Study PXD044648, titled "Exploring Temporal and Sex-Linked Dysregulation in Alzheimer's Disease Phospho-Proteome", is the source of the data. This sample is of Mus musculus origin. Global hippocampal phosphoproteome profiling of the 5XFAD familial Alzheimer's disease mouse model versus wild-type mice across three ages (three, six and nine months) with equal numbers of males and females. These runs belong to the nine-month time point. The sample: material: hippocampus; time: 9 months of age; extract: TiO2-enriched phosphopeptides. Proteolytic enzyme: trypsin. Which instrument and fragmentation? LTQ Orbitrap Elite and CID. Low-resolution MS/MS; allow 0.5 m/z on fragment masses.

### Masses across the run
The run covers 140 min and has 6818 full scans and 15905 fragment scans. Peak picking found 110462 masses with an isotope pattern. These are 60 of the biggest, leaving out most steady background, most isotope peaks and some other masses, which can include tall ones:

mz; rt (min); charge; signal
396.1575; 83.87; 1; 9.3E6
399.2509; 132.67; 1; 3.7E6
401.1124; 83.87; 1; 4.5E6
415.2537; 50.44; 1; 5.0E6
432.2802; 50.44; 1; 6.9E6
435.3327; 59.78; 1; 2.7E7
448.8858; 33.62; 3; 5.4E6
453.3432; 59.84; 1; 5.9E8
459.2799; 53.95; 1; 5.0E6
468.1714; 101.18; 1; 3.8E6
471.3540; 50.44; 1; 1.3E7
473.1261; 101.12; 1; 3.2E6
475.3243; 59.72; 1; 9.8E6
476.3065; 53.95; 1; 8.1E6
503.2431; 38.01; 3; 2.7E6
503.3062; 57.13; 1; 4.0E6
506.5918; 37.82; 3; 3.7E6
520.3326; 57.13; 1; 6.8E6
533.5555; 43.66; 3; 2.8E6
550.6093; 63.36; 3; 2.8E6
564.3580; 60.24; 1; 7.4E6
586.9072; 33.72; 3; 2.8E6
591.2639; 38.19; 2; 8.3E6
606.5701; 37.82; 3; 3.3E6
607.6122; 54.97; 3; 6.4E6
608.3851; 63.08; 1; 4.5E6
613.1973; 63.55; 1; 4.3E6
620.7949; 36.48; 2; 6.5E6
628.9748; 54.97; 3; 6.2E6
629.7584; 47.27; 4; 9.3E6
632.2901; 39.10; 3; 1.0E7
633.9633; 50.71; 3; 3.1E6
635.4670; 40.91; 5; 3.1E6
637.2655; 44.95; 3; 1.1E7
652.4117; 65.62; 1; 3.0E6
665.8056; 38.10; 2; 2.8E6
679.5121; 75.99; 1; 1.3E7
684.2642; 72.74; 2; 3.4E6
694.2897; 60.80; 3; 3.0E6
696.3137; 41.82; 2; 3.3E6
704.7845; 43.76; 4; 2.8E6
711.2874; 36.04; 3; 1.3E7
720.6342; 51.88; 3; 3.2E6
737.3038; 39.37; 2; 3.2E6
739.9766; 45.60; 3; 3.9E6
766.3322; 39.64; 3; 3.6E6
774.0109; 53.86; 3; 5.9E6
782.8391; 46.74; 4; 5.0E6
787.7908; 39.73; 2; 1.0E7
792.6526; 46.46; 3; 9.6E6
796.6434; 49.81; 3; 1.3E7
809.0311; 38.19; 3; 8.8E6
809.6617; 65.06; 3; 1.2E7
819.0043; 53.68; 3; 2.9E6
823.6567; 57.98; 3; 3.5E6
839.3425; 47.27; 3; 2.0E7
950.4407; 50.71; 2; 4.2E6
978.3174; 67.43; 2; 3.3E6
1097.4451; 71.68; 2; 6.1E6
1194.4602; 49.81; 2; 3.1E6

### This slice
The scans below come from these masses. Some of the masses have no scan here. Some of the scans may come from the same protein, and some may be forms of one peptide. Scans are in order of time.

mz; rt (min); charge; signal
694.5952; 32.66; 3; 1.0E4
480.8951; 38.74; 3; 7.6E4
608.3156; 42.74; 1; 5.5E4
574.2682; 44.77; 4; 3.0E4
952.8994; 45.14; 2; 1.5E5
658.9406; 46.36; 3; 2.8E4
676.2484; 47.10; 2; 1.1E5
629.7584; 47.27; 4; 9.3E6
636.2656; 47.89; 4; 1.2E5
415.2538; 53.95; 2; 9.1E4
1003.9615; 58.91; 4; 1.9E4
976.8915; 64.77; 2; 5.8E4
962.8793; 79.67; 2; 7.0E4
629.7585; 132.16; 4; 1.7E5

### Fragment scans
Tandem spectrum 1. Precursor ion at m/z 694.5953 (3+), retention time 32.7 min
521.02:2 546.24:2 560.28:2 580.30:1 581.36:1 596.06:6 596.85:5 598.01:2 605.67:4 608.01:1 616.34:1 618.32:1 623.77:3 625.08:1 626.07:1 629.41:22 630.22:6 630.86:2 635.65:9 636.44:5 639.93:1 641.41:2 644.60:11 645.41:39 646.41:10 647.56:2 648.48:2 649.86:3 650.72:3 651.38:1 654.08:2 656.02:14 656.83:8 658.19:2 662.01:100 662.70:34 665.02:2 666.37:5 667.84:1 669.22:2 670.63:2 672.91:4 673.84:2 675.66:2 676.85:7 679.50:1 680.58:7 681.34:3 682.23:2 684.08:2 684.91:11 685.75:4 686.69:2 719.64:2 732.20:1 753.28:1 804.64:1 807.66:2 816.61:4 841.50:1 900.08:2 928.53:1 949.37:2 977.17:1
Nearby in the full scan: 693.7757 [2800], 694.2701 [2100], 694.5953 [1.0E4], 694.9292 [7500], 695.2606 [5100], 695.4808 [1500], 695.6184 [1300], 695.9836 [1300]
Candidates, best first:
1) KGS(ph)GS(ph)EQEGEEEEGGERK, fairly confident, 85%
Assignments:
521.02 2 none
546.24 2 none
560.28 2 none
580.30 1 none
581.36 1 none
596.06 6 none
596.85 5 none
598.01 2 none
605.67 4 none
608.01 1 none
616.34 1 none
618.32 1 none
623.77 3 none
625.08 1 none
626.07 1 none
629.41 22 none
630.22 6 none
630.86 2 none
635.65 9 none
636.44 5 none
639.93 1 none
641.41 2 none
644.60 11 none
645.41 39 none
646.41 10 none
647.56 2 none
648.48 2 none
649.86 3 none
650.72 3 none
651.38 1 none
654.08 2 none
656.02 14 none
656.83 8 none
658.19 2 none
662.01 100 prec-H3PO4+++
662.70 34 none
665.02 2 none
666.37 5 none
667.84 1 none
669.22 2 none
670.63 2 none
672.91 4 none
673.84 2 none
675.66 2 none
676.85 7 none
679.50 1 none
680.58 7 none
681.34 3 none
682.23 2 none
684.08 2 none
684.91 11 none
685.75 4 none
686.69 2 none
719.64 2 none
732.20 1 none
753.28 1 none
804.64 1 none
807.66 2 none
816.61 4 none
841.50 1 none
900.08 2 none
928.53 1 none
949.37 2 none
977.17 1 none

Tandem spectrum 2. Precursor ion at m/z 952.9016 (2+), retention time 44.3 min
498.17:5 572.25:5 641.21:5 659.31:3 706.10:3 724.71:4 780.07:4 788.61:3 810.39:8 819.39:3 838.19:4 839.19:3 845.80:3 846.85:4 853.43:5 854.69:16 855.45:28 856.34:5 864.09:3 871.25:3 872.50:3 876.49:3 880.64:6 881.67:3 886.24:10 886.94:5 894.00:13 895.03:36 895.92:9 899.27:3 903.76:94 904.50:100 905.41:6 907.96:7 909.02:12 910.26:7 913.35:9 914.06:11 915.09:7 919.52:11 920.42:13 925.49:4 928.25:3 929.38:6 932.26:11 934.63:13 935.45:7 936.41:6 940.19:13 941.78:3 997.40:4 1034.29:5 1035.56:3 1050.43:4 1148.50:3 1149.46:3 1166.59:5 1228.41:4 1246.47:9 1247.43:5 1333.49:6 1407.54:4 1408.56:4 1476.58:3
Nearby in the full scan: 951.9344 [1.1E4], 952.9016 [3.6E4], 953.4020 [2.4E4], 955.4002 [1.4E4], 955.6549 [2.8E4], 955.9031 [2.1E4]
Candidates, best first:
1) TEEVLSPDGS(ph)PSKS(ph)PSK, leaning, 80%
2) TEEVLSPDGS(ph)PSKSPS(ph)K, doubtful, 15%
These differ only in where the modification sits.
Assignments for the first candidate:
498.17 5 y4+
572.25 5 b5+
641.21 5 b6-H2O+
659.31 3 b6+
706.10 3 none
724.71 4 none
780.07 4 none
788.61 3 none
810.39 8 y7+
819.39 3 none
838.19 4 none
839.19 3 none
845.80 3 none
846.85 4 none
853.43 5 none
854.69 16 none
855.45 28 none
856.34 5 none
864.09 3 none
871.25 3 none
872.50 3 none
876.49 3 none
880.64 6 none
881.67 3 none
886.24 10 none
886.94 5 none
894.00 13 none
895.03 36 none
895.92 9 none
899.27 3 none
903.76 94 prec-H3PO4++
904.50 100 none
905.41 6 none
907.96 7 none
909.02 12 none
910.26 7 none
913.35 9 none
914.06 11 none
915.09 7 none
919.52 11 none
920.42 13 none
925.49 4 none
928.25 3 none
929.38 6 none
932.26 11 none
934.63 13 none
935.45 7 none
936.41 6 none
940.19 13 none
941.78 3 none
997.40 4 b10-H3PO4+
1034.29 5 y9+
1035.56 3 none
1050.43 4 none
1148.50 3 y11-H3PO4+
1149.46 3 none
1166.59 5 none
1228.41 4 y11-H2O+
1246.47 9 y11+
1247.43 5 y11+ isotope
1333.49 6 y12+
1407.54 4 b13+
1408.56 4 b13+ isotope
1476.58 3 b14-H3PO4+

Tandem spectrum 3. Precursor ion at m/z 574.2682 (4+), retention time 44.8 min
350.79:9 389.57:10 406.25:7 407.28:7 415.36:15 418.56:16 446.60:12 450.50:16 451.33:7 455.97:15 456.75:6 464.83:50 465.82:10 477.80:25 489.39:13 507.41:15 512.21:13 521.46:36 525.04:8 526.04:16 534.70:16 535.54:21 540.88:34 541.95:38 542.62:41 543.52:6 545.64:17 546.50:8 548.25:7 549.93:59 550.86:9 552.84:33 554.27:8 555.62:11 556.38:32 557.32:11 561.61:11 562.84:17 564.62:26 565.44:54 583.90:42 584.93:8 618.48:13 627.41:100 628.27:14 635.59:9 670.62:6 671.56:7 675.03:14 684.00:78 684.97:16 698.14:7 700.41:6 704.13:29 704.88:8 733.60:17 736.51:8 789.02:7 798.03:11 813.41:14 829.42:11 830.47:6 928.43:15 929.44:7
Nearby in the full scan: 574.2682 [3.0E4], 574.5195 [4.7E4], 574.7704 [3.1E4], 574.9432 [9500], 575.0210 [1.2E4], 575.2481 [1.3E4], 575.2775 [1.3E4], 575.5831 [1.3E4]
Candidates, best first:
1) SPERTEEVLSPDGS(ph)PSKSPSK, leaning, 75%
2) SPERTEEVLSPDGSPS(ph)KSPSK, doubtful, 15%
3) SPERTEEVLSPDGSPSKS(ph)PSK, doubtful, 5%
These differ only in where the modification sits.
Assignments for the first candidate:
350.79 9 b6++
389.57 10 none
406.25 7 none
407.28 7 none
415.36 15 b7++
418.56 16 none
446.60 12 none
450.50 16 none
451.33 7 none
455.97 15 none
456.75 6 none
464.83 50 b8++
465.82 10 none
477.80 25 none
489.39 13 none
507.41 15 none
512.21 13 none
521.46 36 b9++
525.04 8 none
526.04 16 none
534.70 16 none
535.54 21 y10++
540.88 34 none
541.95 38 none
542.62 41 none
543.52 6 none
545.64 17 none
546.50 8 none
548.25 7 none
549.93 59 prec-H3PO4++++
550.86 9 none
552.84 33 none
554.27 8 b5-NH3+
555.62 11 none
556.38 32 none
557.32 11 none
561.61 11 none
562.84 17 none
564.62 26 none
565.44 54 none
583.90 42 y11++
584.93 8 none
618.48 13 none
627.41 100 y12++
628.27 14 none
635.59 9 none
670.62 6 none
671.56 7 none
675.03 14 none
684.00 78 y13++
684.97 16 none
698.14 7 none
700.41 6 b6+
704.13 29 none
704.88 8 none
733.60 17 y14++
736.51 8 none
789.02 7 y15-H2O++
798.03 11 y15++
813.41 14 none
829.42 11 b7+
830.47 6 b7+ isotope
928.43 15 b8+
929.44 7 b8+ isotope

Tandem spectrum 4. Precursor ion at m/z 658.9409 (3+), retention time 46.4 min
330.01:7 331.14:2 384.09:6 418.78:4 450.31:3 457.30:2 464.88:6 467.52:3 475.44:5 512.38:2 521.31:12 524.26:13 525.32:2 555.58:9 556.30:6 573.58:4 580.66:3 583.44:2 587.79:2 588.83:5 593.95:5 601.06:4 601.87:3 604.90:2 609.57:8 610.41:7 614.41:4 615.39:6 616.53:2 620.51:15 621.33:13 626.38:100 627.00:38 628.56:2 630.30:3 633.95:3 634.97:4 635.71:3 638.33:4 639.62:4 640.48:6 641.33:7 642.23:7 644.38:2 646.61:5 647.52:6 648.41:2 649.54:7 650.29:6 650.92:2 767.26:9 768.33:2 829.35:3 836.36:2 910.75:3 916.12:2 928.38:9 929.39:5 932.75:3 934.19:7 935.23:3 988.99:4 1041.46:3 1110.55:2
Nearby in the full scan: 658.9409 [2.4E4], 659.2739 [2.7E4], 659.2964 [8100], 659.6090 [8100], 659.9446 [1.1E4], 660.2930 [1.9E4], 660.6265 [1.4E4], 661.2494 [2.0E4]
Candidates, best first:
1) SPERTEEVLS(ph)PDGS(ph)PSK, fairly confident, 85%
2) SPERTEEVLS(ph)PDGSPS(ph)K, doubtful, 5%
These differ only in where the modification sits.
Assignments for the first candidate:
330.01 7 none
331.14 2 none
384.09 6 none
418.78 4 none
450.31 3 none
457.30 2 y5-H3PO4+
464.88 6 none
467.52 3 none
475.44 5 none
512.38 2 none
521.31 12 b9++
524.26 13 y9++
525.32 2 none
555.58 9 none
556.30 6 none
573.58 4 none
580.66 3 none
583.44 2 none
587.79 2 none
588.83 5 none
593.95 5 none
601.06 4 none
601.87 3 none
604.90 2 none
609.57 8 none
610.41 7 none
614.41 4 none
615.39 6 none
616.53 2 none
620.51 15 none
621.33 13 none
626.38 100 prec-H3PO4+++
627.00 38 none
628.56 2 none
630.30 3 none
633.95 3 none
634.97 4 none
635.71 3 none
638.33 4 y11++
639.62 4 none
640.48 6 none
641.33 7 none
642.23 7 none
644.38 2 none
646.61 5 none
647.52 6 none
648.41 2 none
649.54 7 none
650.29 6 none
650.92 2 none
767.26 9 y7+
768.33 2 y7+ isotope
829.35 3 b7+
836.36 2 y8-H3PO4+
910.75 3 none
916.12 2 none
928.38 9 b8+
929.39 5 b8+ isotope
932.75 3 none
934.19 7 y8+
935.23 3 y8+ isotope
988.99 4 none
1041.46 3 b9+
1110.55 2 b10-H3PO4+

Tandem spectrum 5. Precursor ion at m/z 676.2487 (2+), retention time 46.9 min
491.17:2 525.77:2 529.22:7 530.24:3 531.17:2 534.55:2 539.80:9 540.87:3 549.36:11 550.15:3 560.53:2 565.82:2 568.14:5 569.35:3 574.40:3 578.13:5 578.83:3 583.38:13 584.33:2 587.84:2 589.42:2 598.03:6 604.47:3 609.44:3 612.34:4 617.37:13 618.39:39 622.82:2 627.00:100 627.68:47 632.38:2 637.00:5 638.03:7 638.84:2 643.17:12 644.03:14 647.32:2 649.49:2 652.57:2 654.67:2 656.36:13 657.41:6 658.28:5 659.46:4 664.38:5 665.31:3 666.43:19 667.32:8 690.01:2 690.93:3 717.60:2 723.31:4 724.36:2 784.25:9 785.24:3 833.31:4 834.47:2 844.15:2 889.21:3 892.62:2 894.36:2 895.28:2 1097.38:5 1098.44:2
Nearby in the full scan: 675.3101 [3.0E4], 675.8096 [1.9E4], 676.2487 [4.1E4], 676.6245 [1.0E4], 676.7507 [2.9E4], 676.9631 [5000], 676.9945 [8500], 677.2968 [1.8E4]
Candidates, best first:
1) SS(ph)PSES(ph)PLMEK, leaning, 75%
2) S(ph)SPSES(ph)PLMEK, doubtful, 10%
These differ only in where the modification sits.
Assignments for the first candidate:
491.17 2 none
525.77 2 none
529.22 7 none
530.24 3 none
531.17 2 none
534.55 2 none
539.80 9 none
540.87 3 none
549.36 11 y9++
550.15 3 none
560.53 2 none
565.82 2 none
568.14 5 b5+
569.35 3 none
574.40 3 none
578.13 5 none
578.83 3 none
583.38 13 none
584.33 2 none
587.84 2 none
589.42 2 none
598.03 6 none
604.47 3 none
609.44 3 none
612.34 4 none
617.37 13 y5+
618.39 39 none
622.82 2 none
627.00 100 prec-H3PO4++
627.68 47 none
632.38 2 none
637.00 5 b6-H3PO4+
638.03 7 none
638.84 2 none
643.17 12 none
644.03 14 none
647.32 2 none
649.49 2 none
652.57 2 none
654.67 2 none
656.36 13 none
657.41 6 none
658.28 5 none
659.46 4 none
664.38 5 none
665.31 3 none
666.43 19 none
667.32 8 none
690.01 2 none
690.93 3 none
717.60 2 none
723.31 4 none
724.36 2 none
784.25 9 y6+
785.24 3 y6+ isotope
833.31 4 none
834.47 2 none
844.15 2 none
889.21 3 none
892.62 2 none
894.36 2 none
895.28 2 none
1097.38 5 y9+
1098.44 2 y9+ isotope

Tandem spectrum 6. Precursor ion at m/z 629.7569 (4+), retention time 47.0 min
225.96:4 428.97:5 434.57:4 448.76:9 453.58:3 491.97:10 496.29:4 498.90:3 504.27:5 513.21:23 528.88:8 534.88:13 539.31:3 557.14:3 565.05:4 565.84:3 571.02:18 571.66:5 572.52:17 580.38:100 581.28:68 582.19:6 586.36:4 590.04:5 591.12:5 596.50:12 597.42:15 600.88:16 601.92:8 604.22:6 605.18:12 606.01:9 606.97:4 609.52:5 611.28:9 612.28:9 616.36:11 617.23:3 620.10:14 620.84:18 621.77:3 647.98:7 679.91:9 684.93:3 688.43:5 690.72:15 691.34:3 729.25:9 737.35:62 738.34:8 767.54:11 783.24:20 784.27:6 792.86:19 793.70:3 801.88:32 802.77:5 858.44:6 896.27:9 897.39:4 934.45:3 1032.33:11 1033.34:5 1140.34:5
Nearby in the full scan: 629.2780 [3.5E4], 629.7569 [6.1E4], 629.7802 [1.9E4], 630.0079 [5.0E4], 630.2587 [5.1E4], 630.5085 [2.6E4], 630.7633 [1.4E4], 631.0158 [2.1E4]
Candidates, best first:
1) GGSGGGGSIS(ph)GGGYGSGGGSGGRYGSGGGSK selected as M+1, doubtful, 15%
2) GGS(ph)GGGGSISGGGYGSGGGSGGRYGSGGGSK selected as M+1, doubtful, 15%
3) GGSGGGGS(ph)ISGGGYGSGGGSGGRYGSGGGSK selected as M+1, doubtful, 15%
These differ only in where the modification sits.
Assignments for the first candidate:
225.96 4 none
428.97 5 none
434.57 4 none
448.76 9 none
453.58 3 none
491.97 10 y11++ or y6+
496.29 4 none
498.90 3 none
504.27 5 none
513.21 23 none
528.88 8 none
534.88 13 none
539.31 3 none
557.14 3 none
565.05 4 none
565.84 3 none
571.02 18 none
571.66 5 none
572.52 17 none
580.38 100 none
581.28 68 none
582.19 6 none
586.36 4 none
590.04 5 none
591.12 5 none
596.50 12 none
597.42 15 none
600.88 16 none
601.92 8 none
604.22 6 none
605.18 12 prec-H3PO4++++
606.01 9 none
606.97 4 none
609.52 5 none
611.28 9 none
612.28 9 none
616.36 11 none
617.23 3 none
620.10 14 none
620.84 18 y15++
621.77 3 none
647.98 7 none
679.91 9 none
684.93 3 none
688.43 5 none
690.72 15 none
691.34 3 none
729.25 9 none
737.35 62 none
738.34 8 none
767.54 11 b20++
783.24 20 none
784.27 6 none
792.86 19 none
793.70 3 none
801.88 32 none
802.77 5 none
858.44 6 none
896.27 9 none
897.39 4 none
934.45 3 none
1032.33 11 none
1033.34 5 none
1140.34 5 none

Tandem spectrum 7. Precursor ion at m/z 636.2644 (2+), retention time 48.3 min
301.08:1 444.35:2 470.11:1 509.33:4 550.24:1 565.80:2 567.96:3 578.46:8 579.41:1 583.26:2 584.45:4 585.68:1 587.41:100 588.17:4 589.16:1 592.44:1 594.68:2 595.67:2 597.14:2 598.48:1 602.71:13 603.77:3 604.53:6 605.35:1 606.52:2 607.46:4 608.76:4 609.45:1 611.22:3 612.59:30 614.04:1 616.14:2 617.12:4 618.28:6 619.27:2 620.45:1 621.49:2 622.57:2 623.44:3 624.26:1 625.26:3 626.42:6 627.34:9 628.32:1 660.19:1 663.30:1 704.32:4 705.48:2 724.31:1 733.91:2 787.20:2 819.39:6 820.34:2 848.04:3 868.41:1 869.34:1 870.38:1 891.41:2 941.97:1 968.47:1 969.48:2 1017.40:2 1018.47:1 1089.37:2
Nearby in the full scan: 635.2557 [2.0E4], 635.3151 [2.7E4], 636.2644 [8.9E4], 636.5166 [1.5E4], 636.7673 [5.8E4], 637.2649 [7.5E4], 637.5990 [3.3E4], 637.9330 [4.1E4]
Candidates, best first:
1) SS(ph)PSESPLMEK, leaning, 70%
2) S(ph)SPSESPLMEK, doubtful, 20%
These differ only in where the modification sits.
Assignments for the first candidate:
301.08 1 none
444.35 2 none
470.11 1 b5-H3PO4+
509.33 4 y9++
550.24 1 none
565.80 2 none
567.96 3 b5+
578.46 8 none
579.41 1 none
583.26 2 none
584.45 4 none
585.68 1 none
587.41 100 prec-H3PO4++
588.17 4 none
589.16 1 none
592.44 1 none
594.68 2 none
595.67 2 none
597.14 2 none
598.48 1 none
602.71 13 none
603.77 3 none
604.53 6 none
605.35 1 none
606.52 2 none
607.46 4 none
608.76 4 none
609.45 1 none
611.22 3 none
612.59 30 none
614.04 1 none
616.14 2 none
617.12 4 y5+
618.28 6 none
619.27 2 none
620.45 1 none
621.49 2 none
622.57 2 none
623.44 3 none
624.26 1 none
625.26 3 none
626.42 6 none
627.34 9 prec-H2O++
628.32 1 none
660.19 1 none
663.30 1 none
704.32 4 y6+
705.48 2 y6+ isotope
724.31 1 none
733.91 2 none
787.20 2 none
819.39 6 none
820.34 2 none
848.04 3 none
868.41 1 none
869.34 1 none
870.38 1 none
891.41 2 none
941.97 1 none
968.47 1 none
969.48 2 none
1017.40 2 y9+
1018.47 1 y9+ isotope
1089.37 2 none

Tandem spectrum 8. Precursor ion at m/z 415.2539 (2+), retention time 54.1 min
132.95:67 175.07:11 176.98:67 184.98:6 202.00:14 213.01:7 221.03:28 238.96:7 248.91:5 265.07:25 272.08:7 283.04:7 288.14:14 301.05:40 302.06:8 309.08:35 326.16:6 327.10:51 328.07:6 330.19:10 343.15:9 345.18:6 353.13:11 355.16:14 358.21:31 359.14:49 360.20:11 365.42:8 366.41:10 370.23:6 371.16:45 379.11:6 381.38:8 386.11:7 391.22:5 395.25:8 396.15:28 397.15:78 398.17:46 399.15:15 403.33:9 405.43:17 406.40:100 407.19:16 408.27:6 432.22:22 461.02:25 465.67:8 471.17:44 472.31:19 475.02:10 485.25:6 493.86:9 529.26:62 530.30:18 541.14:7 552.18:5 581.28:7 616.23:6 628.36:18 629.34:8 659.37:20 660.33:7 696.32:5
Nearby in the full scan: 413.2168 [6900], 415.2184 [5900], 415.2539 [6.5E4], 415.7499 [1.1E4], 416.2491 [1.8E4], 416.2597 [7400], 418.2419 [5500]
Candidates, best first:
1) GIRSGALR, doubtful, 35%
Assignments:
132.95 67 none
175.07 11 y1+
176.98 67 none
184.98 6 none
202.00 14 none
213.01 7 none
221.03 28 none
238.96 7 none
248.91 5 none
265.07 25 none
272.08 7 none
283.04 7 none
288.14 14 y2+
301.05 40 none
302.06 8 none
309.08 35 b3-H2O+
326.16 6 none
327.10 51 b3+
328.07 6 none
330.19 10 y6++
343.15 9 none
345.18 6 none
353.13 11 none
355.16 14 none
358.21 31 none
359.14 49 y3+
360.20 11 y3+ isotope
365.42 8 none
366.41 10 none
370.23 6 none
371.16 45 none
379.11 6 none
381.38 8 none
386.11 7 none
391.22 5 none
395.25 8 none
396.15 28 b4-H2O+
397.15 78 none
398.17 46 none
399.15 15 none
403.33 9 none
405.43 17 none
406.40 100 prec-H2O++
407.19 16 none
408.27 6 none
432.22 22 none
461.02 25 none
465.67 8 none
471.17 44 b5+
472.31 19 none
475.02 10 none
485.25 6 y5-H2O+
493.86 9 none
529.26 62 none
530.30 18 none
541.14 7 none
552.18 5 none
581.28 7 none
616.23 6 none
628.36 18 none
629.34 8 none
659.37 20 y6+
660.33 7 y6+ isotope
696.32 5 none

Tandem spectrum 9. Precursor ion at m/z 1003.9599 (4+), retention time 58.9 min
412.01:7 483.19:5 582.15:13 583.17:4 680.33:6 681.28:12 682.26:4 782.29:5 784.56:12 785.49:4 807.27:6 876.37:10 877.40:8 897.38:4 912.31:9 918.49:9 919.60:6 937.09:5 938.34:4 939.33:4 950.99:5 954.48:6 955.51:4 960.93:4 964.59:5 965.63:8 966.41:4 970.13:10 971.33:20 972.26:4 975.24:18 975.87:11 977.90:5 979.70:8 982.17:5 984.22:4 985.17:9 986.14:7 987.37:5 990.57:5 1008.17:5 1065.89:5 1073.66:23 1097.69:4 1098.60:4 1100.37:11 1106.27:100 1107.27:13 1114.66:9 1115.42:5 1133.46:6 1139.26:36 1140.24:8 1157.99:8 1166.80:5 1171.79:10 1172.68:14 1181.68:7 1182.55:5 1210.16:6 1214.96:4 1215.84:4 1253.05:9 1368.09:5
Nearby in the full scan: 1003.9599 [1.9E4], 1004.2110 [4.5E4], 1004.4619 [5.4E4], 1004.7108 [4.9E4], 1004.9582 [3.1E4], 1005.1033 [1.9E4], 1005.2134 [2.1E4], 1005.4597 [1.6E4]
Candidates, best first:
1) QENGAVVPLQAGDGEEGPAPQPHS(ph)PPSTKT(ph)PPANGAPPR, tentative, 55%
2) QENGAVVPLQAGDGEEGPAPQPHS(ph)PPS(ph)TKTPPANGAPPR, doubtful, 25%
3) QENGAVVPLQAGDGEEGPAPQPHS(ph)PPST(ph)KTPPANGAPPR, doubtful, 10%
These differ only in where the modification sits.
Assignments for the first candidate:
412.01 7 none
483.19 5 b5-NH3+
582.15 13 b6-NH3+
583.17 4 b6-NH3+ isotope
680.33 6 b7-H2O+
681.28 12 b7-NH3+
682.26 4 none
782.29 5 none
784.56 12 y15++
785.49 4 none
807.27 6 none
876.37 10 y9+
877.40 8 none
897.38 4 none
912.31 9 y26+++
918.49 9 none
919.60 6 none
937.09 5 none
938.34 4 none
939.33 4 none
950.99 5 none
954.48 6 none
955.51 4 none
960.93 4 none
964.59 5 none
965.63 8 none
966.41 4 none
970.13 10 none
971.33 20 none
972.26 4 none
975.24 18 none
975.87 11 none
977.90 5 none
979.70 8 prec-H3PO4++++
982.17 5 none
984.22 4 none
985.17 9 y18++
986.14 7 none
987.37 5 none
990.57 5 none
1008.17 5 none
1065.89 5 none
1073.66 23 y31+++
1097.69 4 y20++
1098.60 4 none
1100.37 11 none
1106.27 100 y32+++ or y33-H3PO4+++
1107.27 13 none
1114.66 9 none
1115.42 5 none
1133.46 6 none
1139.26 36 y33+++ or y34-H3PO4+++
1140.24 8 none
1157.99 8 none
1166.80 5 none
1171.79 10 none
1172.68 14 none
1181.68 7 y22++
1182.55 5 none
1210.16 6 y23++
1214.96 4 none
1215.84 4 none
1253.05 9 none
1368.09 5 none

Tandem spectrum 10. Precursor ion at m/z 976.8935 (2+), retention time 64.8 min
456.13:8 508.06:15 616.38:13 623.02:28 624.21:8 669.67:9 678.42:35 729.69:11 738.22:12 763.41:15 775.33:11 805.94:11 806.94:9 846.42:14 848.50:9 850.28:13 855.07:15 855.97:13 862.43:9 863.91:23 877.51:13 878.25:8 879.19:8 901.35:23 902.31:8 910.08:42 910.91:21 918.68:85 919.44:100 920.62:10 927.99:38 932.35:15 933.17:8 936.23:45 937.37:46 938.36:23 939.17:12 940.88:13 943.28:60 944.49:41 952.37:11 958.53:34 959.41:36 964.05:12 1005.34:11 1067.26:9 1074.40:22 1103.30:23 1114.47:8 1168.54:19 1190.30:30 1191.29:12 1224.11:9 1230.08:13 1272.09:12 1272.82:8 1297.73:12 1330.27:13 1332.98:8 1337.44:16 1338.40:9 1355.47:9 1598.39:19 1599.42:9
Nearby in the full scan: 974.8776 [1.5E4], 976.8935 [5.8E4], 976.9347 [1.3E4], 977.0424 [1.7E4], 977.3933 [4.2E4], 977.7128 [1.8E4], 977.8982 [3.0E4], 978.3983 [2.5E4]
Candidates, best first:
1) LLQTC(cam)FSS(ph)PTDDSMDR, confident, 98%
Assignments:
456.13 8 b4+
508.06 15 y4+
616.38 13 none
623.02 28 y5+
624.21 8 y5+ isotope
669.67 9 none
678.42 35 none
729.69 11 none
738.22 12 y6+
763.41 15 b6+
775.33 11 none
805.94 11 none
806.94 9 none
846.42 14 none
848.50 9 none
850.28 13 b7+
855.07 15 none
855.97 13 none
862.43 9 none
863.91 23 y14++
877.51 13 none
878.25 8 none
879.19 8 none
901.35 23 none
902.31 8 none
910.08 42 none
910.91 21 none
918.68 85 none
919.44 100 none
920.62 10 none
927.99 38 prec-H3PO4++
932.35 15 none
933.17 8 none
936.23 45 y8+
937.37 46 none
938.36 23 none
939.17 12 none
940.88 13 none
943.28 60 none
944.49 41 none
952.37 11 none
958.53 34 none
959.41 36 none
964.05 12 none
1005.34 11 y9-H3PO4+
1067.26 9 none
1074.40 22 none
1103.30 23 y9+
1114.47 8 b9+
1168.54 19 none
1190.30 30 y10+
1191.29 12 y10+ isotope
1224.11 9 none
1230.08 13 none
1272.09 12 none
1272.82 8 none
1297.73 12 none
1330.27 13 b11+
1332.98 8 none
1337.44 16 y11+
1338.40 9 y11+ isotope
1355.47 9 none
1598.39 19 y13+
1599.42 9 y13+ isotope

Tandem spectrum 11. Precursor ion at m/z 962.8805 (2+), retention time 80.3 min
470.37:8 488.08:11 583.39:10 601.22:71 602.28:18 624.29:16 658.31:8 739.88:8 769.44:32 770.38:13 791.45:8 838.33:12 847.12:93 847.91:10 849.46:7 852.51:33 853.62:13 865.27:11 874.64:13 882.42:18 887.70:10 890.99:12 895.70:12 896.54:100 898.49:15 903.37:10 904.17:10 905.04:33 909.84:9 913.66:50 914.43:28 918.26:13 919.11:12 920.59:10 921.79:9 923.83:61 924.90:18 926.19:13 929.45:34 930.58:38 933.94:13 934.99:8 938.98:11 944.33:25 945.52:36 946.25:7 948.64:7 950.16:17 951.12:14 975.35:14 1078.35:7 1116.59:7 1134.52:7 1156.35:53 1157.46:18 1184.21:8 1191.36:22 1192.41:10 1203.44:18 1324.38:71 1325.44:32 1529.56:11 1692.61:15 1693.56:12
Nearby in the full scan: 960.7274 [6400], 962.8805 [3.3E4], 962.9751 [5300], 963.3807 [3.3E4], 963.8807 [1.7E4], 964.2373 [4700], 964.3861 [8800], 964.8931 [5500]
Candidates, best first:
1) ILDQMPAT(ph)PSS(ph)PMYVD, fairly confident, 95%
Assignments:
470.37 8 b4+
488.08 11 none
583.39 10 b5-H2O+
601.22 71 b5+
602.28 18 b5+ isotope
624.29 16 y5+
658.31 8 none
739.88 8 none
769.44 32 b7+
770.38 13 b7+ isotope
791.45 8 none
838.33 12 none
847.12 93 none
847.91 10 none
849.46 7 none
852.51 33 b8-H3PO4+
853.62 13 b8-H3PO4+ isotope
865.27 11 none
874.64 13 none
882.42 18 none
887.70 10 none
890.99 12 none
895.70 12 none
896.54 100 none
898.49 15 none
903.37 10 none
904.17 10 none
905.04 33 none
909.84 9 none
913.66 50 prec-H3PO4++
914.43 28 none
918.26 13 none
919.11 12 none
920.59 10 none
921.79 9 none
923.83 61 none
924.90 18 none
926.19 13 none
929.45 34 none
930.58 38 none
933.94 13 none
934.99 8 none
938.98 11 none
944.33 25 none
945.52 36 none
946.25 7 none
948.64 7 none
950.16 17 none
951.12 14 none
975.35 14 y8+
1078.35 7 none
1116.59 7 b10-H2O+
1134.52 7 b10+
1156.35 53 y9+
1157.46 18 y9+ isotope
1184.21 8 none
1191.36 22 none
1192.41 10 none
1203.44 18 b11-H3PO4+
1324.38 71 y11+
1325.44 32 y11+ isotope
1529.56 11 b13+
1692.61 15 b14+
1693.56 12 b14+ isotope

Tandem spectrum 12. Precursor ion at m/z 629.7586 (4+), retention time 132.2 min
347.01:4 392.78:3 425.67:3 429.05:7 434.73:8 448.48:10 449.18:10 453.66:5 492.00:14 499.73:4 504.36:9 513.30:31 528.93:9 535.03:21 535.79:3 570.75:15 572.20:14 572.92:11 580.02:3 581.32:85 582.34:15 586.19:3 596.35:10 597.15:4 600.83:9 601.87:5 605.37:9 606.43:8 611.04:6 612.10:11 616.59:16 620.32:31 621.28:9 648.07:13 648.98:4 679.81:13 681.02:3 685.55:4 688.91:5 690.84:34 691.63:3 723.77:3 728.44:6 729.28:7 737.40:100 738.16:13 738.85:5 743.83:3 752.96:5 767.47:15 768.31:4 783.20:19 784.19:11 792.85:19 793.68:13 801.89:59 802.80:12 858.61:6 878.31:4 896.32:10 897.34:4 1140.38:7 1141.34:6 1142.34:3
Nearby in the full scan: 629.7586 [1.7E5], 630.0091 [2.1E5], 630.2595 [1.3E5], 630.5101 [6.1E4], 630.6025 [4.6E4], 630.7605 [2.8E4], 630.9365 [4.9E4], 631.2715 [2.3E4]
Candidates, best first:
1) GGSGGGGS(ph)ISGGGYGSGGGSGGRYGSGGGSK selected as M+1, doubtful, 15%
2) GGS(ph)GGGGSISGGGYGSGGGSGGRYGSGGGSK selected as M+1, doubtful, 15%
These differ only in where the modification sits.
Assignments for the first candidate:
347.01 4 none
392.78 3 none
425.67 3 none
429.05 7 none
434.73 8 y9++
448.48 10 none
449.18 10 none
453.66 5 none
492.00 14 y11++ or y6+
499.73 4 none
504.36 9 none
513.30 31 none
528.93 9 none
535.03 21 none
535.79 3 none
570.75 15 none
572.20 14 none
572.92 11 none
580.02 3 none
581.32 85 none
582.34 15 none
586.19 3 none
596.35 10 none
597.15 4 none
600.83 9 none
601.87 5 none
605.37 9 prec-H3PO4++++
606.43 8 none
611.04 6 none
612.10 11 none
616.59 16 none
620.32 31 none
621.28 9 none
648.07 13 none
648.98 4 none
679.81 13 none
681.02 3 none
685.55 4 none
688.91 5 none
690.84 34 none
691.63 3 none
723.77 3 b19++
728.44 6 none
729.28 7 none
737.40 100 none
738.16 13 none
738.85 5 none
743.83 3 none
752.96 5 none
767.47 15 b20++
768.31 4 none
783.20 19 none
784.19 11 none
792.85 19 none
793.68 13 none
801.89 59 none
802.80 12 none
858.61 6 none
878.31 4 none
896.32 10 none
897.34 4 none
1140.38 7 none
1141.34 6 none
1142.34 3 none

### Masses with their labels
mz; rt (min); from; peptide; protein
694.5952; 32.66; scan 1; KGS(ph)GS(ph)EQEGEEEEGGERK; Ctr9
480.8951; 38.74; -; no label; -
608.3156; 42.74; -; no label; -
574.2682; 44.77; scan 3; SPERTEEVLSPDGS(ph)PSKSPSK (site uncertain); Add3
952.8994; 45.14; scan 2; TEEVLSPDGS(ph)PSKS(ph)PSK (site uncertain); Add3
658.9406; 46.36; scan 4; SPERTEEVLS(ph)PDGS(ph)PSK (site uncertain); Add3
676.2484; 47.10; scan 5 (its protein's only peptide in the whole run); SS(ph)PSES(ph)PLMEK (site uncertain); Slc20a1 (rests on one peptide)
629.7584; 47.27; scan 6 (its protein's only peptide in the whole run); GGSGGGGSIS(ph)GGGYGSGGGSGGRYGSGGGSK selected as M+1 (only a guess); KRT2 of Homo sapiens (or a close relative), a contaminant, if the peptide is right (rests on one peptide)
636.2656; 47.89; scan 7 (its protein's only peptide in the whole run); SS(ph)PSESPLMEK (site uncertain); Slc20a1 (rests on one peptide)
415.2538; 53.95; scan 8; GIRSGALR (only a guess); Jph3, if the peptide is right
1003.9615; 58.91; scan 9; QENGAVVPLQAGDGEEGPAPQPHS(ph)PPSTKT(ph)PPANGAPPR (site uncertain); Prrt2
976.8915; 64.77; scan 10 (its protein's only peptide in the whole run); LLQTC(cam)FSS(ph)PTDDSMDR; Hspbp1 (rests on one peptide)
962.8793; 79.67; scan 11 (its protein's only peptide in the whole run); ILDQMPAT(ph)PSS(ph)PMYVD; Map2k4 (rests on one peptide)
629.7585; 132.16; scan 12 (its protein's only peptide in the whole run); GGSGGGGS(ph)ISGGGYGSGGGSGGRYGSGGGSK selected as M+1 (only a guess); KRT2 of Homo sapiens (or a close relative), a contaminant, if the peptide is right (rests on one peptide)

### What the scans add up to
- Scans 2, 3 and 4: 3 peptides of Gamma-adducin (Add3, Q9QYB5). These scans cover residues 664-684 of its 706 residues.